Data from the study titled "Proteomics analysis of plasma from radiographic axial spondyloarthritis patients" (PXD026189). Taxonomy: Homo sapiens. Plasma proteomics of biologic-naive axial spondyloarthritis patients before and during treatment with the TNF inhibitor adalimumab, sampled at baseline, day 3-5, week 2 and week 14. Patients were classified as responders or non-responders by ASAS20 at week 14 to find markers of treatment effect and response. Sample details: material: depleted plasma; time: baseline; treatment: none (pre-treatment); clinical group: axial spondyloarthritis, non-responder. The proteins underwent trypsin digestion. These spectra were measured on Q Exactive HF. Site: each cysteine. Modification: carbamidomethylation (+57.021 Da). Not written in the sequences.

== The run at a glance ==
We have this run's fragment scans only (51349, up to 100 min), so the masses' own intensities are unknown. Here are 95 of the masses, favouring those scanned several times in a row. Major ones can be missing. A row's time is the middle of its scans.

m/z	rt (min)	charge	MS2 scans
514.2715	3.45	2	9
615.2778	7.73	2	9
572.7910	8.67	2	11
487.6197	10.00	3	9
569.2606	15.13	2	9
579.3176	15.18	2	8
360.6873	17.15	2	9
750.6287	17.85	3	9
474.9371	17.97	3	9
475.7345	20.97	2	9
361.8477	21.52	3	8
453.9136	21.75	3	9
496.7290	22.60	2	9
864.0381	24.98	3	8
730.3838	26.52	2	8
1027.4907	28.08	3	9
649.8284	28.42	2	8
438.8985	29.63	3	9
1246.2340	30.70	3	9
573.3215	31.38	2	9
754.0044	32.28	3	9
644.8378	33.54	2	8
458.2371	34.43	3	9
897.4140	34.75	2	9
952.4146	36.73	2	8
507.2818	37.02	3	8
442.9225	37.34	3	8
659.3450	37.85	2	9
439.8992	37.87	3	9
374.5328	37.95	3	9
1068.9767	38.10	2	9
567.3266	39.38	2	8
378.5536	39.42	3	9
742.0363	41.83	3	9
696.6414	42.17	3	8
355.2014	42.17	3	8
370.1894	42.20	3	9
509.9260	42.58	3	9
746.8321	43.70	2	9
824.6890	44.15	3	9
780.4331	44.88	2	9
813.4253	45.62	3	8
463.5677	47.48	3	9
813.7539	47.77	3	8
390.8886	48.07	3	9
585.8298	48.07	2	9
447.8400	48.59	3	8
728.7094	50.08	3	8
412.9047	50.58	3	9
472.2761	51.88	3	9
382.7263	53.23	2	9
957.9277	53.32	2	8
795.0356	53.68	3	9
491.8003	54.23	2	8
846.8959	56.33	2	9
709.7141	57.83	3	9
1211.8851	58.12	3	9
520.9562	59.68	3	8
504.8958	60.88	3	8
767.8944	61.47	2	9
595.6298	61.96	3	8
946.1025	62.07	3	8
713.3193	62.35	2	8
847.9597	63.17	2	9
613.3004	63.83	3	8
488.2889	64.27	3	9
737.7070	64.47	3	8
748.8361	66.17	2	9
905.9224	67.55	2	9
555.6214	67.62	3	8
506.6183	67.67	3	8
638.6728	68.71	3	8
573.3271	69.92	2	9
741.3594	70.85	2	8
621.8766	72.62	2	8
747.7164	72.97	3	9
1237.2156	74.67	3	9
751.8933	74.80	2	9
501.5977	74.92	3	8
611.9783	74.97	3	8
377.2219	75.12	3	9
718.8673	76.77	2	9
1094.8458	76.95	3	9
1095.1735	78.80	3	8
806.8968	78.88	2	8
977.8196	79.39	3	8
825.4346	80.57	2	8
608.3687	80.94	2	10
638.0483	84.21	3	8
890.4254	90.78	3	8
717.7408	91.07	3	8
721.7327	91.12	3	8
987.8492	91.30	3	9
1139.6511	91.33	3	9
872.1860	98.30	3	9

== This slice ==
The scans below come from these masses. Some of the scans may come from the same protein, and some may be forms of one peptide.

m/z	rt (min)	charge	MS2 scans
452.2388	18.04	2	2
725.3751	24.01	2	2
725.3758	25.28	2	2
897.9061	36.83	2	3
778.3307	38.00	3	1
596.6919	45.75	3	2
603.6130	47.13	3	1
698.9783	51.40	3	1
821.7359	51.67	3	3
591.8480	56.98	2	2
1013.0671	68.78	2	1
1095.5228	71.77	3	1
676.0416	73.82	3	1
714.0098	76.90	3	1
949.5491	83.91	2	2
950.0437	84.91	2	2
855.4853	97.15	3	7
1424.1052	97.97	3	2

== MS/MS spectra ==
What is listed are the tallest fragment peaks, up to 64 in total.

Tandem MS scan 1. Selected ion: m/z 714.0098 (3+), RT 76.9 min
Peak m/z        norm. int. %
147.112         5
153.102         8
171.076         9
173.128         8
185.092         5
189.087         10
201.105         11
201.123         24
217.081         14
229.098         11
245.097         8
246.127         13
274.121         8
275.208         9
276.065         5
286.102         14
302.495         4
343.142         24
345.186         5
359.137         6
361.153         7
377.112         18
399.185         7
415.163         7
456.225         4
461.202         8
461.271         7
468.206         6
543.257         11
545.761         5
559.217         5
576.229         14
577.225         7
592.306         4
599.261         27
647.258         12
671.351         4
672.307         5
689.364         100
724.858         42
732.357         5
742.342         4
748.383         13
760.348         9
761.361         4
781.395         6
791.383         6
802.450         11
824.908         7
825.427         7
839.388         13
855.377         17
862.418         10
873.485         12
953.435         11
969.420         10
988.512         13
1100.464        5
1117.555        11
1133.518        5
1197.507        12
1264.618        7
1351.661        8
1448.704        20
Potential peptides: unidentified

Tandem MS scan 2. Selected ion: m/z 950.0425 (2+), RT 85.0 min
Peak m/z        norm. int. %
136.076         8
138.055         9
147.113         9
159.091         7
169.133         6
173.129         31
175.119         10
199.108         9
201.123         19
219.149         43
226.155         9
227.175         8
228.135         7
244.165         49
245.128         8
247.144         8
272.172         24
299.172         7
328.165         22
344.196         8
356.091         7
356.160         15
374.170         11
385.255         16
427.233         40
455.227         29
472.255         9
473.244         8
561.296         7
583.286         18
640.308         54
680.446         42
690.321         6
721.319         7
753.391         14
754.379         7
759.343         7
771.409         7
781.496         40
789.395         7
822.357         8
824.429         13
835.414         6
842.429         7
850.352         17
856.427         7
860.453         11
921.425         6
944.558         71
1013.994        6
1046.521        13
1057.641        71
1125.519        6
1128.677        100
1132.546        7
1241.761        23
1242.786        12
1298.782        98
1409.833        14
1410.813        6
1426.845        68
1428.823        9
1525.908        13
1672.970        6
Potential peptides:
#1 Q[+0.9840]PFVQGLALYTPVVLPR	0.99
Fragment matches: y10 1128.677, y12 1298.782, y9 1057.641, y8 944.558, y13 1426.845, b6-H2O 640.308, int(FV-CO) 219.149, y6 680.446, y7 781.496, b4-H2O 455.227, y2 272.172, y11 1241.761, b5-H2O 583.286, y3 385.255, b3-H2O 356.160, b7-H2O 753.391, b8-H2O 824.429, y14 1525.908, b3 374.170, y1 175.119, int(PFVQ) 472.255, a2 199.108, int(FV) 247.144, b4 473.244, int(PF) 245.128, int(PFV) 344.196, Y immonium 136.076, int(QGL) 299.172, int(VQ) 228.135, b7-NH3 754.379, b7 771.409, y15 1672.970

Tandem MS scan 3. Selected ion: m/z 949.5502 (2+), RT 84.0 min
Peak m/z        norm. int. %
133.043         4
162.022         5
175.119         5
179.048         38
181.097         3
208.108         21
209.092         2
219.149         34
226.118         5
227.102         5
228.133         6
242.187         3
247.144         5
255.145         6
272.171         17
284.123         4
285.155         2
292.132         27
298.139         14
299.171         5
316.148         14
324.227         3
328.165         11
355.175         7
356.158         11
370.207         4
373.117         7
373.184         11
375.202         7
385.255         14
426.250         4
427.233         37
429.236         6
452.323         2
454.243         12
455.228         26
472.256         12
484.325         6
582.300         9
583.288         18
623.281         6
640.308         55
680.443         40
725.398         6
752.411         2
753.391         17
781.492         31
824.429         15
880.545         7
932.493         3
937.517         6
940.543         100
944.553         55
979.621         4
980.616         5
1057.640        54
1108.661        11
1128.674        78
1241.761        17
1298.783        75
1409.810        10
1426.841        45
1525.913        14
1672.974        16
Against scan 2, this peptide measures about 0.98 Da lighter. Shared peaks include that scan's y8, y9, y10, y11, y12, y13, y14 and y15. Shifted by that mass: scan 2's b3 to 373.184, b4 to 472.256.
Potential peptides:
#1 QPFVQGLALYTPVVLPR	0.99
Fragment matches: precursor-H2O++ 940.543, y10 1128.674, y12 1298.783, b6-NH3 640.308, y8 944.553, y9 1057.640, y13 1426.841, y6 680.443, int(FV-CO) 219.149, y7 781.492, b4-NH3 455.228, b2-H2O 208.108, b5-NH3 583.288, y11 1241.761, b7-NH3 753.391, y2 272.171, y15 1672.974, b8-NH3 824.429, y3 385.255, y14 1525.913, b4 472.256, b4-H2O 454.243, b3-NH3 356.158, b3 373.184, y13-NH3 1409.810, b5-H2O 582.300, b3-H2O 355.175, int(FVQ) 375.202, b9-NH3 937.517, y4 484.325, int(VQ) 228.133, y2-NH3 255.145, int(FV) 247.144, int(QGL) 299.171, b2 226.118, y1 175.119, int(QGLA) 370.207, b7-H2O 752.411, b2-NH3 209.092, int(VQG) 285.155

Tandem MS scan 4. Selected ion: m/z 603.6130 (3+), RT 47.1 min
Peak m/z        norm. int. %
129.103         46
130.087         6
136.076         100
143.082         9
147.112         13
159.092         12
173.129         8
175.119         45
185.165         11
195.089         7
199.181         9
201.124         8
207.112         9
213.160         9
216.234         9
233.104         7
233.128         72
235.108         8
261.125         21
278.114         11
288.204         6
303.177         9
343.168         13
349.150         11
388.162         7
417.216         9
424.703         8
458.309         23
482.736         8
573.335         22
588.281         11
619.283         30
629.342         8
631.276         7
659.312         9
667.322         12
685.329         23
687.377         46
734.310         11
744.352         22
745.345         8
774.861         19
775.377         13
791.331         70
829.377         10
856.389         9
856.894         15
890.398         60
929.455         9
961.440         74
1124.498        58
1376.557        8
Potential peptides:
#1 PYTVSHYAVGDEWER	0.99
Fragment matches: Y immonium 136.076, y8 961.440, a2 233.128, y6 791.331, y7 890.398, y9 1124.498, y1 175.119, y4 619.283, b6 685.329, b2 261.125, y13++ 774.861, y14++ 13C 856.894, b6++ 343.168, W immonium 159.092, b6-H2O 667.322, y5 734.310, y14++ 856.389, int(YA-CO) 207.112, int(YA) 235.108, b7++ 424.703, int(TV) 201.124, int(TV-CO) 173.129, int(SHY) 388.162

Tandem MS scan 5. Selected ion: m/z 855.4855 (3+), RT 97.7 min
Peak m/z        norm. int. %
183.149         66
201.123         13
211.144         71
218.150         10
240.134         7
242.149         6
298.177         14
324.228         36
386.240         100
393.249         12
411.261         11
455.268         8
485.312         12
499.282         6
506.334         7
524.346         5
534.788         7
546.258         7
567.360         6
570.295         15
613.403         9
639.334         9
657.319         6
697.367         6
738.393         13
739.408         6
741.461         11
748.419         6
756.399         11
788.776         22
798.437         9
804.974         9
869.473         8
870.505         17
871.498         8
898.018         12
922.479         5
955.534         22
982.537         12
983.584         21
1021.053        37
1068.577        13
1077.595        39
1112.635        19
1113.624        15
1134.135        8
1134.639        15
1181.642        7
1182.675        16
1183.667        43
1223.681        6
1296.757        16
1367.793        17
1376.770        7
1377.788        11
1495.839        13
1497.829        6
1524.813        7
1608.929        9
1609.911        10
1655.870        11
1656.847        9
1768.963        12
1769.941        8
Potential peptides:
#1 RRISNLLNIMEPSLLQFYISR isolated at M+1	0.50
#2 anything else	0.50
Fragment matches: b13 1524.813, y10 1223.681

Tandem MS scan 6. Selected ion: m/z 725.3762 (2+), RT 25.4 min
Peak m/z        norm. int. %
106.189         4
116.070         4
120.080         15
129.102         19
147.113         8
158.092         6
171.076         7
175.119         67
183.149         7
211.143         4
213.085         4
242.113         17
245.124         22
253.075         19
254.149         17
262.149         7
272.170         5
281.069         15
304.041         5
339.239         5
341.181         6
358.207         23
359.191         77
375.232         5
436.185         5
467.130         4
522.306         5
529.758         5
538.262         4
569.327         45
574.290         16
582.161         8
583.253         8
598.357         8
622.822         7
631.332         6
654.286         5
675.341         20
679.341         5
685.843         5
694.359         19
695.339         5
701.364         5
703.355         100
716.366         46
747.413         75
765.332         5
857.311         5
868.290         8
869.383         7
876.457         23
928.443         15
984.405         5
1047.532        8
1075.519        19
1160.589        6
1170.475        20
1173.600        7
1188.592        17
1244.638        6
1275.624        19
Potential peptides:
#1 TSAGTRQ[+0.9840]PQFISR	0.95
#2 TSAGTRQPQ[+0.9840]FISR	0.05
Fragment matches (best match): y6 747.413, y1 175.119, precursor-H2O++ 716.366, y3-NH3 358.207, y7 876.457, y2-NH3 245.124, b12 1275.624, b10 1075.519, b3-H2O 242.113, b11 1188.592, b6 574.290, b9 928.443, F immonium 120.080, b2-H2O 171.076, y10-NH3 1173.600, y11-NH3++ 622.822, y2 262.149, y11-NH3 1244.638, y11++ 631.332, y1-NH3 158.092, y4 522.306, y3 375.232, b10++ 538.262

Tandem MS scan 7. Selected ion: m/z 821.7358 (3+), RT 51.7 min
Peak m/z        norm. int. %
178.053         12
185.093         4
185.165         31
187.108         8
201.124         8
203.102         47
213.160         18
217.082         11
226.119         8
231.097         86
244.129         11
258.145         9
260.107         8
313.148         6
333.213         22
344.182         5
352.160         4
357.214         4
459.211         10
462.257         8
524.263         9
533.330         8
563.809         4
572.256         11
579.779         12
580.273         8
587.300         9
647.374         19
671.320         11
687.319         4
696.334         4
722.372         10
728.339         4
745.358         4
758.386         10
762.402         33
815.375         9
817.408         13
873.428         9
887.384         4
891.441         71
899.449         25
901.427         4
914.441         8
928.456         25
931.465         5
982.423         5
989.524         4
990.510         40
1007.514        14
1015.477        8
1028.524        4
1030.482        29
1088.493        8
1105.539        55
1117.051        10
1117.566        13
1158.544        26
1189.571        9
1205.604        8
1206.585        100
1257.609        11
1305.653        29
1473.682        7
Potential peptides:
#1 TEIDKPSQMQVTDVQ[+0.9840]DNSISVK	0.99
Fragment matches: y11 1206.585, b2 231.097, y8 891.441, y10 1105.539, a2 203.102, y9 990.510, y7 762.402, y12 1305.653, b9 1030.482, b10 1158.544, b8 899.449, y3 333.213, y6 647.374, b10++ 579.779, b11 1257.609, b12-NH3++ 671.320, int(DK) 244.129, int(TD) 217.082, b4 459.211, y20++ 1117.051, y8-H2O 873.428, b5 587.300, y11-NH3 1189.571, int(QM) 260.107, int(VT) 201.124, y5 533.330, int(SV) 187.108, b13 1473.682, int(PSQ) 313.148, b3 344.182, b13-H2O++ 728.339, int(IDK) 357.214, int(PS) 185.093

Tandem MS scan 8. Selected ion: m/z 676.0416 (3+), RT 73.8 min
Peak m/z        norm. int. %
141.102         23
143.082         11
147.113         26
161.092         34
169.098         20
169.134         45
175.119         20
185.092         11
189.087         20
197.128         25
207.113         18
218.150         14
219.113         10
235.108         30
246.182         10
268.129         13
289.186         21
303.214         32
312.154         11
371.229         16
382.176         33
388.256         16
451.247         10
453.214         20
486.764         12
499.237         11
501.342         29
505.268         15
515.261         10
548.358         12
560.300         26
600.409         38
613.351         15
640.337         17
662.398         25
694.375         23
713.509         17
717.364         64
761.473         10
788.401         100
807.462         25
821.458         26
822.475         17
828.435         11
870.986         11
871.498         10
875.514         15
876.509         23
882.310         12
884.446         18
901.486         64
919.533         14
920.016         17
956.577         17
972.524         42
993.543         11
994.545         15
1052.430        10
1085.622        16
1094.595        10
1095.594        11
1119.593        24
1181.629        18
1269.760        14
Potential peptides:
#1 TSPVDEKALQ[+0.9840]DQLVLVAAK	0.98
Fragment matches: y6 600.409, a2 161.092, y5 501.342, y15++ 821.458, y1 147.113, y3 289.186, b2 189.087, y9 956.577, y4-NH3 371.229, y10 1085.622, y4 388.256, y17+++ 613.351, y2 218.150, b3-H2O 268.129, int(PVD) 312.154, y16++ 870.986

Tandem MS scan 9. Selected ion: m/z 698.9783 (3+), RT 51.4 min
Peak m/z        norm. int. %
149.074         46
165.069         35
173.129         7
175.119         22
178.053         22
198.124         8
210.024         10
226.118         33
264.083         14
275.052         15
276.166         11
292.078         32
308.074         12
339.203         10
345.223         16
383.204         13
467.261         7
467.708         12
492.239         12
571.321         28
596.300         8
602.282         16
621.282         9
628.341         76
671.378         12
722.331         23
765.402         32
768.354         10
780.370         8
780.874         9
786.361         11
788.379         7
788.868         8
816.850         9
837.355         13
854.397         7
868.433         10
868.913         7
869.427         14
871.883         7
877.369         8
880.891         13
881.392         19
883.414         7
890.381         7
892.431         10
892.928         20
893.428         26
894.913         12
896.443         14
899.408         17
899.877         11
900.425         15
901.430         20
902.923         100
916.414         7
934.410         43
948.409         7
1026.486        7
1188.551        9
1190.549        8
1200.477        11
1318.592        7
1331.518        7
Potential peptides: unassigned

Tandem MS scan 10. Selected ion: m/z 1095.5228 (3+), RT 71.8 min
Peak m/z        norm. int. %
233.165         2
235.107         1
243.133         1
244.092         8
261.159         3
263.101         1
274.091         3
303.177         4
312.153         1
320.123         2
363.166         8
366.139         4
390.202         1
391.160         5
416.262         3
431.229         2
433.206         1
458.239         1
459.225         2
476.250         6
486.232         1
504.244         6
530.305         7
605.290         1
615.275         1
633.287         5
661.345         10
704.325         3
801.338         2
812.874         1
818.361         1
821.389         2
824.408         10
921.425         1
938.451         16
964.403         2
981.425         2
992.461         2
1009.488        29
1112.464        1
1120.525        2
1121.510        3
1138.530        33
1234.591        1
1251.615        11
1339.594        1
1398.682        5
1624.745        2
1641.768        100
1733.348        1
Potential peptides:
#1 N[+0.9840]IEAGKDDGLTDAQQQFSVKETNFSEGNLK	0.25
#2 NIEAGKDDGLTDAQQ[+0.9840]QFSVKETNFSEGNLK	0.10
#3 NIEAGKDDGLTDAQQQ[+0.9840]FSVKETNFSEGNLK	0.10
#4 NIEAGKDDGLTDAQ[+0.9840]QQFSVKETNFSEGNLK	0.10
#5 anything else	0.45
Fragment matches (best match): y10 1138.530, y9 1009.488, int(QFS) 363.166, y10-NH3 1121.510, y10-H2O 1120.525, y9-NH3 992.461

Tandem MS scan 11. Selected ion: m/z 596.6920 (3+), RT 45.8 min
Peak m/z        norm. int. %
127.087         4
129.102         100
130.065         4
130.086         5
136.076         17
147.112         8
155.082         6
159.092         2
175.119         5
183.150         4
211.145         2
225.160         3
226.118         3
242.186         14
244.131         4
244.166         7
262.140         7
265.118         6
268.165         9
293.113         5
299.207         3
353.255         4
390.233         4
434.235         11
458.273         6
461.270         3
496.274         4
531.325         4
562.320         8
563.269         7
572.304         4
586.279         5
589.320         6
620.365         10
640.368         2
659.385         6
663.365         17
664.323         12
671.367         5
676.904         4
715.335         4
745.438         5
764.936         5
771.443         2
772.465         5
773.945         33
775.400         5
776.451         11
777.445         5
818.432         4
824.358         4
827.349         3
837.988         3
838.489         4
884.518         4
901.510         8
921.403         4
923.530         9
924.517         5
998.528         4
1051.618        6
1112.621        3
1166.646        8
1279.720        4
Potential peptides:
#1 IKPAVIKYLISH[+15.9949]SFR	0.30
#2 anything else	0.70
Fragment matches: y13++ 773.945, Y immonium 136.076, b2 242.186, y9 1166.646, y13-H2O++ 764.936, y1 175.119, y14++ 13C 838.489, y10 1279.720, b2-NH3 225.160, y14++ 837.988, y10++ 640.368

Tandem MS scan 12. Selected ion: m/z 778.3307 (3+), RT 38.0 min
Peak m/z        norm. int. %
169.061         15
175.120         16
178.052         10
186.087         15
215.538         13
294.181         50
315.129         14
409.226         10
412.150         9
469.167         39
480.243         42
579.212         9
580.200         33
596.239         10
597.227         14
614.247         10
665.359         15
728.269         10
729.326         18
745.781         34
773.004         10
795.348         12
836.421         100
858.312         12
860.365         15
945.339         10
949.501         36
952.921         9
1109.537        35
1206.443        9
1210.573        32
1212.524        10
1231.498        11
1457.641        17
Potential peptides:
#1 QGENGQMMSCTCLGNGKGEFK	0.99
Fragment matches: y8 836.421, y2 294.181, y4 480.243, b5-NH3 469.167, y9 949.501, y10 1109.537, y11 1210.573, y13++ 729.326, y13 1457.641, b2-NH3 169.061, y6 665.359, y15++ 860.365, b2 186.087, b6-NH3 597.227, b3 315.129, b8-H2O 858.312, b7-NH3 728.269, b9-H2O 945.339, b6 614.247, b6-H2O 596.239, b4-NH3 412.150

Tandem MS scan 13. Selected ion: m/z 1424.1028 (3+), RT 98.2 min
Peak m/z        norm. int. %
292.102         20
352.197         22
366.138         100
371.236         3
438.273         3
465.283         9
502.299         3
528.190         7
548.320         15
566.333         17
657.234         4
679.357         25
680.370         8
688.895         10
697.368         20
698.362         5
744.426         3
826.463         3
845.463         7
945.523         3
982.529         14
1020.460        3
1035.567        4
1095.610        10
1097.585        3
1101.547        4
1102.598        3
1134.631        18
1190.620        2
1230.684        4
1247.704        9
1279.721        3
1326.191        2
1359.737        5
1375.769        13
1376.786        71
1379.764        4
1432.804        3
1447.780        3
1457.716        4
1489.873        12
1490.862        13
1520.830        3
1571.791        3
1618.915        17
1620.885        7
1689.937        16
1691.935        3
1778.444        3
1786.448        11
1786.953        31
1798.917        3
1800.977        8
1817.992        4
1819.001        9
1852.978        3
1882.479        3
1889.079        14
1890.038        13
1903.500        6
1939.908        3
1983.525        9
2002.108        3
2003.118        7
Potential peptides:
#1 TIHLTMPQLVLQGSYDLQDLLAQ[+0.9840]AELPAILHTELNLQK isolated at M+1	0.85
#2 anything else	0.15
Fragment matches: y12 1376.786, y32++ 1786.953, b6-H2O 679.357, b3 352.197, b6 697.368, b10 1134.631, y14 1618.915, b5 566.333, y15 1689.937, y9++ 548.320, y8 982.529, y17 1890.038, b12 1375.769, y13 1489.873, y12++ 688.895, y9 1095.610, y16 1819.001, b11 1247.704, b4 465.283, y16-H2O 1800.977, y18 2003.118, y7 845.463, y12-NH3 1359.737, b11-NH3 1230.684, b9 1035.567, int(PQLV) 438.273, y32-NH3++ 1778.444, y6 744.426, y26++ 1447.780, y11 1279.721, b13 1432.804, y4 502.299, y17++ 945.523, b24++ 1326.191, b21++ 1190.620

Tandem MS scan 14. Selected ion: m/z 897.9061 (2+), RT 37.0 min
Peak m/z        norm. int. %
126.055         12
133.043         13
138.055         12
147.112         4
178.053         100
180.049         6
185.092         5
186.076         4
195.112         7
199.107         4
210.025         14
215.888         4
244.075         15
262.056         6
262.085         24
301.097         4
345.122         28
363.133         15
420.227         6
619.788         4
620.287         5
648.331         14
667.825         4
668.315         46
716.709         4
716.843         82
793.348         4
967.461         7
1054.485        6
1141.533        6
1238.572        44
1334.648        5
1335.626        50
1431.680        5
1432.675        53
Potential peptides: no peptide assigned

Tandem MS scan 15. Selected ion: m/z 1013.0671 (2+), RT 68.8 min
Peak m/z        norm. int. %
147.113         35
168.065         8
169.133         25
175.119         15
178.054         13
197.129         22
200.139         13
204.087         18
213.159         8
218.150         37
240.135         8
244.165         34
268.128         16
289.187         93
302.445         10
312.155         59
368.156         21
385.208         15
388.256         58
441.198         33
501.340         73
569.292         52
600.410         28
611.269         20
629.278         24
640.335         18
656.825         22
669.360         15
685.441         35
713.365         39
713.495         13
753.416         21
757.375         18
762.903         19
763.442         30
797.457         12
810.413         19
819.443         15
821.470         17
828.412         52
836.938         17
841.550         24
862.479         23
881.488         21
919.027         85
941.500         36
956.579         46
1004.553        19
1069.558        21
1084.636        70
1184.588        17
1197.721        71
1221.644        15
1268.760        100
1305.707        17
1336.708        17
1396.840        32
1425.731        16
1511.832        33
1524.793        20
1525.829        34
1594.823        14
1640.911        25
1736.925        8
Against scan 8, the neutral mass is about 0.98 Da lighter. Recurring here: that scan's y1, y2, y3, y4, y5, y6 and y9. Moved by the same mass: that scan's y10 to 1084.636.
Potential peptides:
#1 TSPVDEKALQDQLVLVAAK	0.99
Fragment matches: y12 1268.760, y3 289.187, y17++ 919.027, y5 501.340, y11 1197.721, y10 1084.636, int(PVD) 312.155, y4 388.256, b8 828.412, int(PVDEK) 569.292, y9 956.579, b13++ 713.365, y2 218.150, b9 941.500, y1 147.113, int(PVDE) 441.198, y13 1396.840, y6 600.410, int(PV-CO) 169.133, y15 1640.911, y8 841.550, b6 629.278, b12++ 656.825, int(PV) 197.129, b10 1069.558, b14 1524.793, b6-H2O 611.269, precursor-NH3++ 1004.553, b14++ 762.903, b7 757.375, int(PVDEKA) 640.335, b11 1184.588, b3-H2O 268.128, b13 1425.731, b4 385.208, b15++ 819.443, y7 713.495, y2-H2O 200.139, int(LV) 213.159

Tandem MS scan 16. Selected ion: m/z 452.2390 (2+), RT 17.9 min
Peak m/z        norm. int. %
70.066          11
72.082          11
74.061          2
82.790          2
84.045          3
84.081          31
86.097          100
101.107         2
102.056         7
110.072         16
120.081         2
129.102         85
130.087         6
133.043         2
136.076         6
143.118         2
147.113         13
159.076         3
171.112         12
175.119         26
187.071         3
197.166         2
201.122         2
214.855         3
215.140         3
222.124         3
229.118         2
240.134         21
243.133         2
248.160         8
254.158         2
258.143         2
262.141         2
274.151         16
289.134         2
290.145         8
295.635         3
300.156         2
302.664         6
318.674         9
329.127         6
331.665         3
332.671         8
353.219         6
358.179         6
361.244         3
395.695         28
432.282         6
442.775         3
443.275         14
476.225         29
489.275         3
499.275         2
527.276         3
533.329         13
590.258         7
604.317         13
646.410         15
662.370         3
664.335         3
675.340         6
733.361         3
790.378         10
Potential peptides:
#1 IGEKWDR	0.99
Fragment matches: L/I immonium 86.097, K-NH3 immonium 84.081, y3 476.225, y6++ 395.695, y1 175.119, y4 604.317, b2 171.112, y6 790.378, y2 290.145, E immonium 102.056, y5-H2O++ 358.179, y4++ 302.664, E-H2O immonium 84.045, y5 733.361, b3 300.156, a2 143.118, K immonium 101.107

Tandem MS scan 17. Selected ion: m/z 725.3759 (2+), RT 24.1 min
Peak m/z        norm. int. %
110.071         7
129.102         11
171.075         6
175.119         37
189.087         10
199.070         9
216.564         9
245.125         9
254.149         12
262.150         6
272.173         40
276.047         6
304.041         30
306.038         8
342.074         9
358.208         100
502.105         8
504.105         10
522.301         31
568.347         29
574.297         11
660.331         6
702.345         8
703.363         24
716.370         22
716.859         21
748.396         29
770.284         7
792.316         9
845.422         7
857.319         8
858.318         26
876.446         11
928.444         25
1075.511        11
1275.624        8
Same precursor as scan 6. A modification may sit on another residue here, which would move the fragments between the two sites. The peaks in common include scan 6's b6, b9, b10, b12, y1, y2, y4 and y7.
Potential peptides:
#1 TSAGTRQPQ[+0.9840]FISR	0.98
Fragment matches: y3-NH3 358.208, y1 175.119, y4 522.301, y6 748.396, b9 928.444, precursor-H2O++ 716.370, precursor-NH3++ 716.859, y7 876.446, b10 1075.511, b6 574.297, b2 189.087, y2-NH3 245.125, b7 702.345, b12 1275.624, y2 262.150, b2-H2O 171.075

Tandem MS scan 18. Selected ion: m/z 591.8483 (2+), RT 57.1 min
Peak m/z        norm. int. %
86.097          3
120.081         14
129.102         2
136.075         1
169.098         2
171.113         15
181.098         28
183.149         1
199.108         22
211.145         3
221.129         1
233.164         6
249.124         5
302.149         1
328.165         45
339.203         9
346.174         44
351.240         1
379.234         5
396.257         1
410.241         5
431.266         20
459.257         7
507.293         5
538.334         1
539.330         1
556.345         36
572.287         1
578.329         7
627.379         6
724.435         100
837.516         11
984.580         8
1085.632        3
Potential peptides:
#1 PTFIPAPIQAK	0.99
Fragment matches: y7 724.435, b3-H2O 328.165, b3 346.174, y5 556.345, b2-H2O 181.098, b2 199.108, a4 431.266, a2 171.113, F immonium 120.081, y8 837.516, int(PIQ) 339.203, y9 984.580, int(PAPIQA) 578.329, b4 459.257, y6 627.379, int(PAPIQ) 507.293, int(TF) 249.124, int(IPAP) 379.234, int(APIQ) 410.241, y10 1085.632, L/I immonium 86.097, int(IP) 211.145, y1-H2O 129.102, int(PA) 169.098, int(IP-CO) 183.149, int(TF-CO) 221.129

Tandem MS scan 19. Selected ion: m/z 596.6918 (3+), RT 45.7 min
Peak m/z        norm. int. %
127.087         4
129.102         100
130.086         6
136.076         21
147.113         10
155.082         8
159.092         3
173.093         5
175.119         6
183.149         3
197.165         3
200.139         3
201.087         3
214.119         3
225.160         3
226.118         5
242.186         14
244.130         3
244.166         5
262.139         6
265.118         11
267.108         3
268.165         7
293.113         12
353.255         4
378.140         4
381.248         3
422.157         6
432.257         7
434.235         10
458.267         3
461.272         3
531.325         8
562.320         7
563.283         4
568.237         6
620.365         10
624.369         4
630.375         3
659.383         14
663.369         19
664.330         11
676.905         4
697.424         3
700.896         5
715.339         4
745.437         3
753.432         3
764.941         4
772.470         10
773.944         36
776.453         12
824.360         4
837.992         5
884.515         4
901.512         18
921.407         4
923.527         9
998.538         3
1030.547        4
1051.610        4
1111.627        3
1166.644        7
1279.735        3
Potential peptides:
#1 IKPAVIKYLISH[+15.9949]SFR	0.25
#2 anything else	0.75
Fragment matches: y13++ 773.944, Y immonium 136.076, b2 242.186, y9 1166.644, y1 175.119, y14++ 837.992, y13-H2O++ 764.941, b2-NH3 225.160, y10 1279.735

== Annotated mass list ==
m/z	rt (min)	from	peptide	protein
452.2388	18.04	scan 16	IGEKWDR	FN1
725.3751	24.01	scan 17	TSAGTRQPQ[+0.9840]FISR	VTN
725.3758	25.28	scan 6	TSAGTRQ[+0.9840]PQFISR (site uncertain)	VTN
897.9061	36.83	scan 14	not assigned	-
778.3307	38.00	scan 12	QGENGQMMSCTCLGNGKGEFK	FN1
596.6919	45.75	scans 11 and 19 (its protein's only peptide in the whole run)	IKPAVIKYLISH[+15.9949]SFR (only a guess)	N4BP2, if the peptide is right (rests on one peptide)
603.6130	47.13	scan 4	PYTVSHYAVGDEWER	FN1
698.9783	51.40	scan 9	not assigned	-
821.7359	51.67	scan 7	TEIDKPSQMQVTDVQ[+0.9840]DNSISVK	FN1
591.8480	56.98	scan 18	PTFIPAPIQAK	AGT
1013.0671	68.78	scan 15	TSPVDEKALQDQLVLVAAK	AGT
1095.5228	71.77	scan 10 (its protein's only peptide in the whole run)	N[+0.9840]IEAGKDDGLTDAQQQFSVKETNFSEGNLK (only a guess)	ASH1L, if the peptide is right (rests on one peptide)
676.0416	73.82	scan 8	TSPVDEKALQ[+0.9840]DQLVLVAAK	AGT
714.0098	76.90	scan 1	not assigned	-
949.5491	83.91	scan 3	QPFVQGLALYTPVVLPR	AGT
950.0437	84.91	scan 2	Q[+0.9840]PFVQGLALYTPVVLPR	AGT
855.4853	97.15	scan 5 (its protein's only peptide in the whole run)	RRISNLLNIMEPSLLQFYISR isolated at M+1 (uncertain)	USP33, if the peptide is right (rests on one peptide)
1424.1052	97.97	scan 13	TIHLTMPQLVLQGSYDLQDLLAQ[+0.9840]AELPAILHTELNLQK isolated at M+1	AGT

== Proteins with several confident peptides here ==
- Scans 2, 3, 8, 13, 15 and 18: 4 peptides of Angiotensinogen (AGT, P01019). These scans cover residues 56-85, 212-228 and 367-404 of its 476 residues.
- Scans 4, 7, 12 and 16: 4 peptides of Fibronectin (FN1, P02751). These scans cover residues 1631-1652, 2300-2314 and 2351-2378 of its 2477 residues.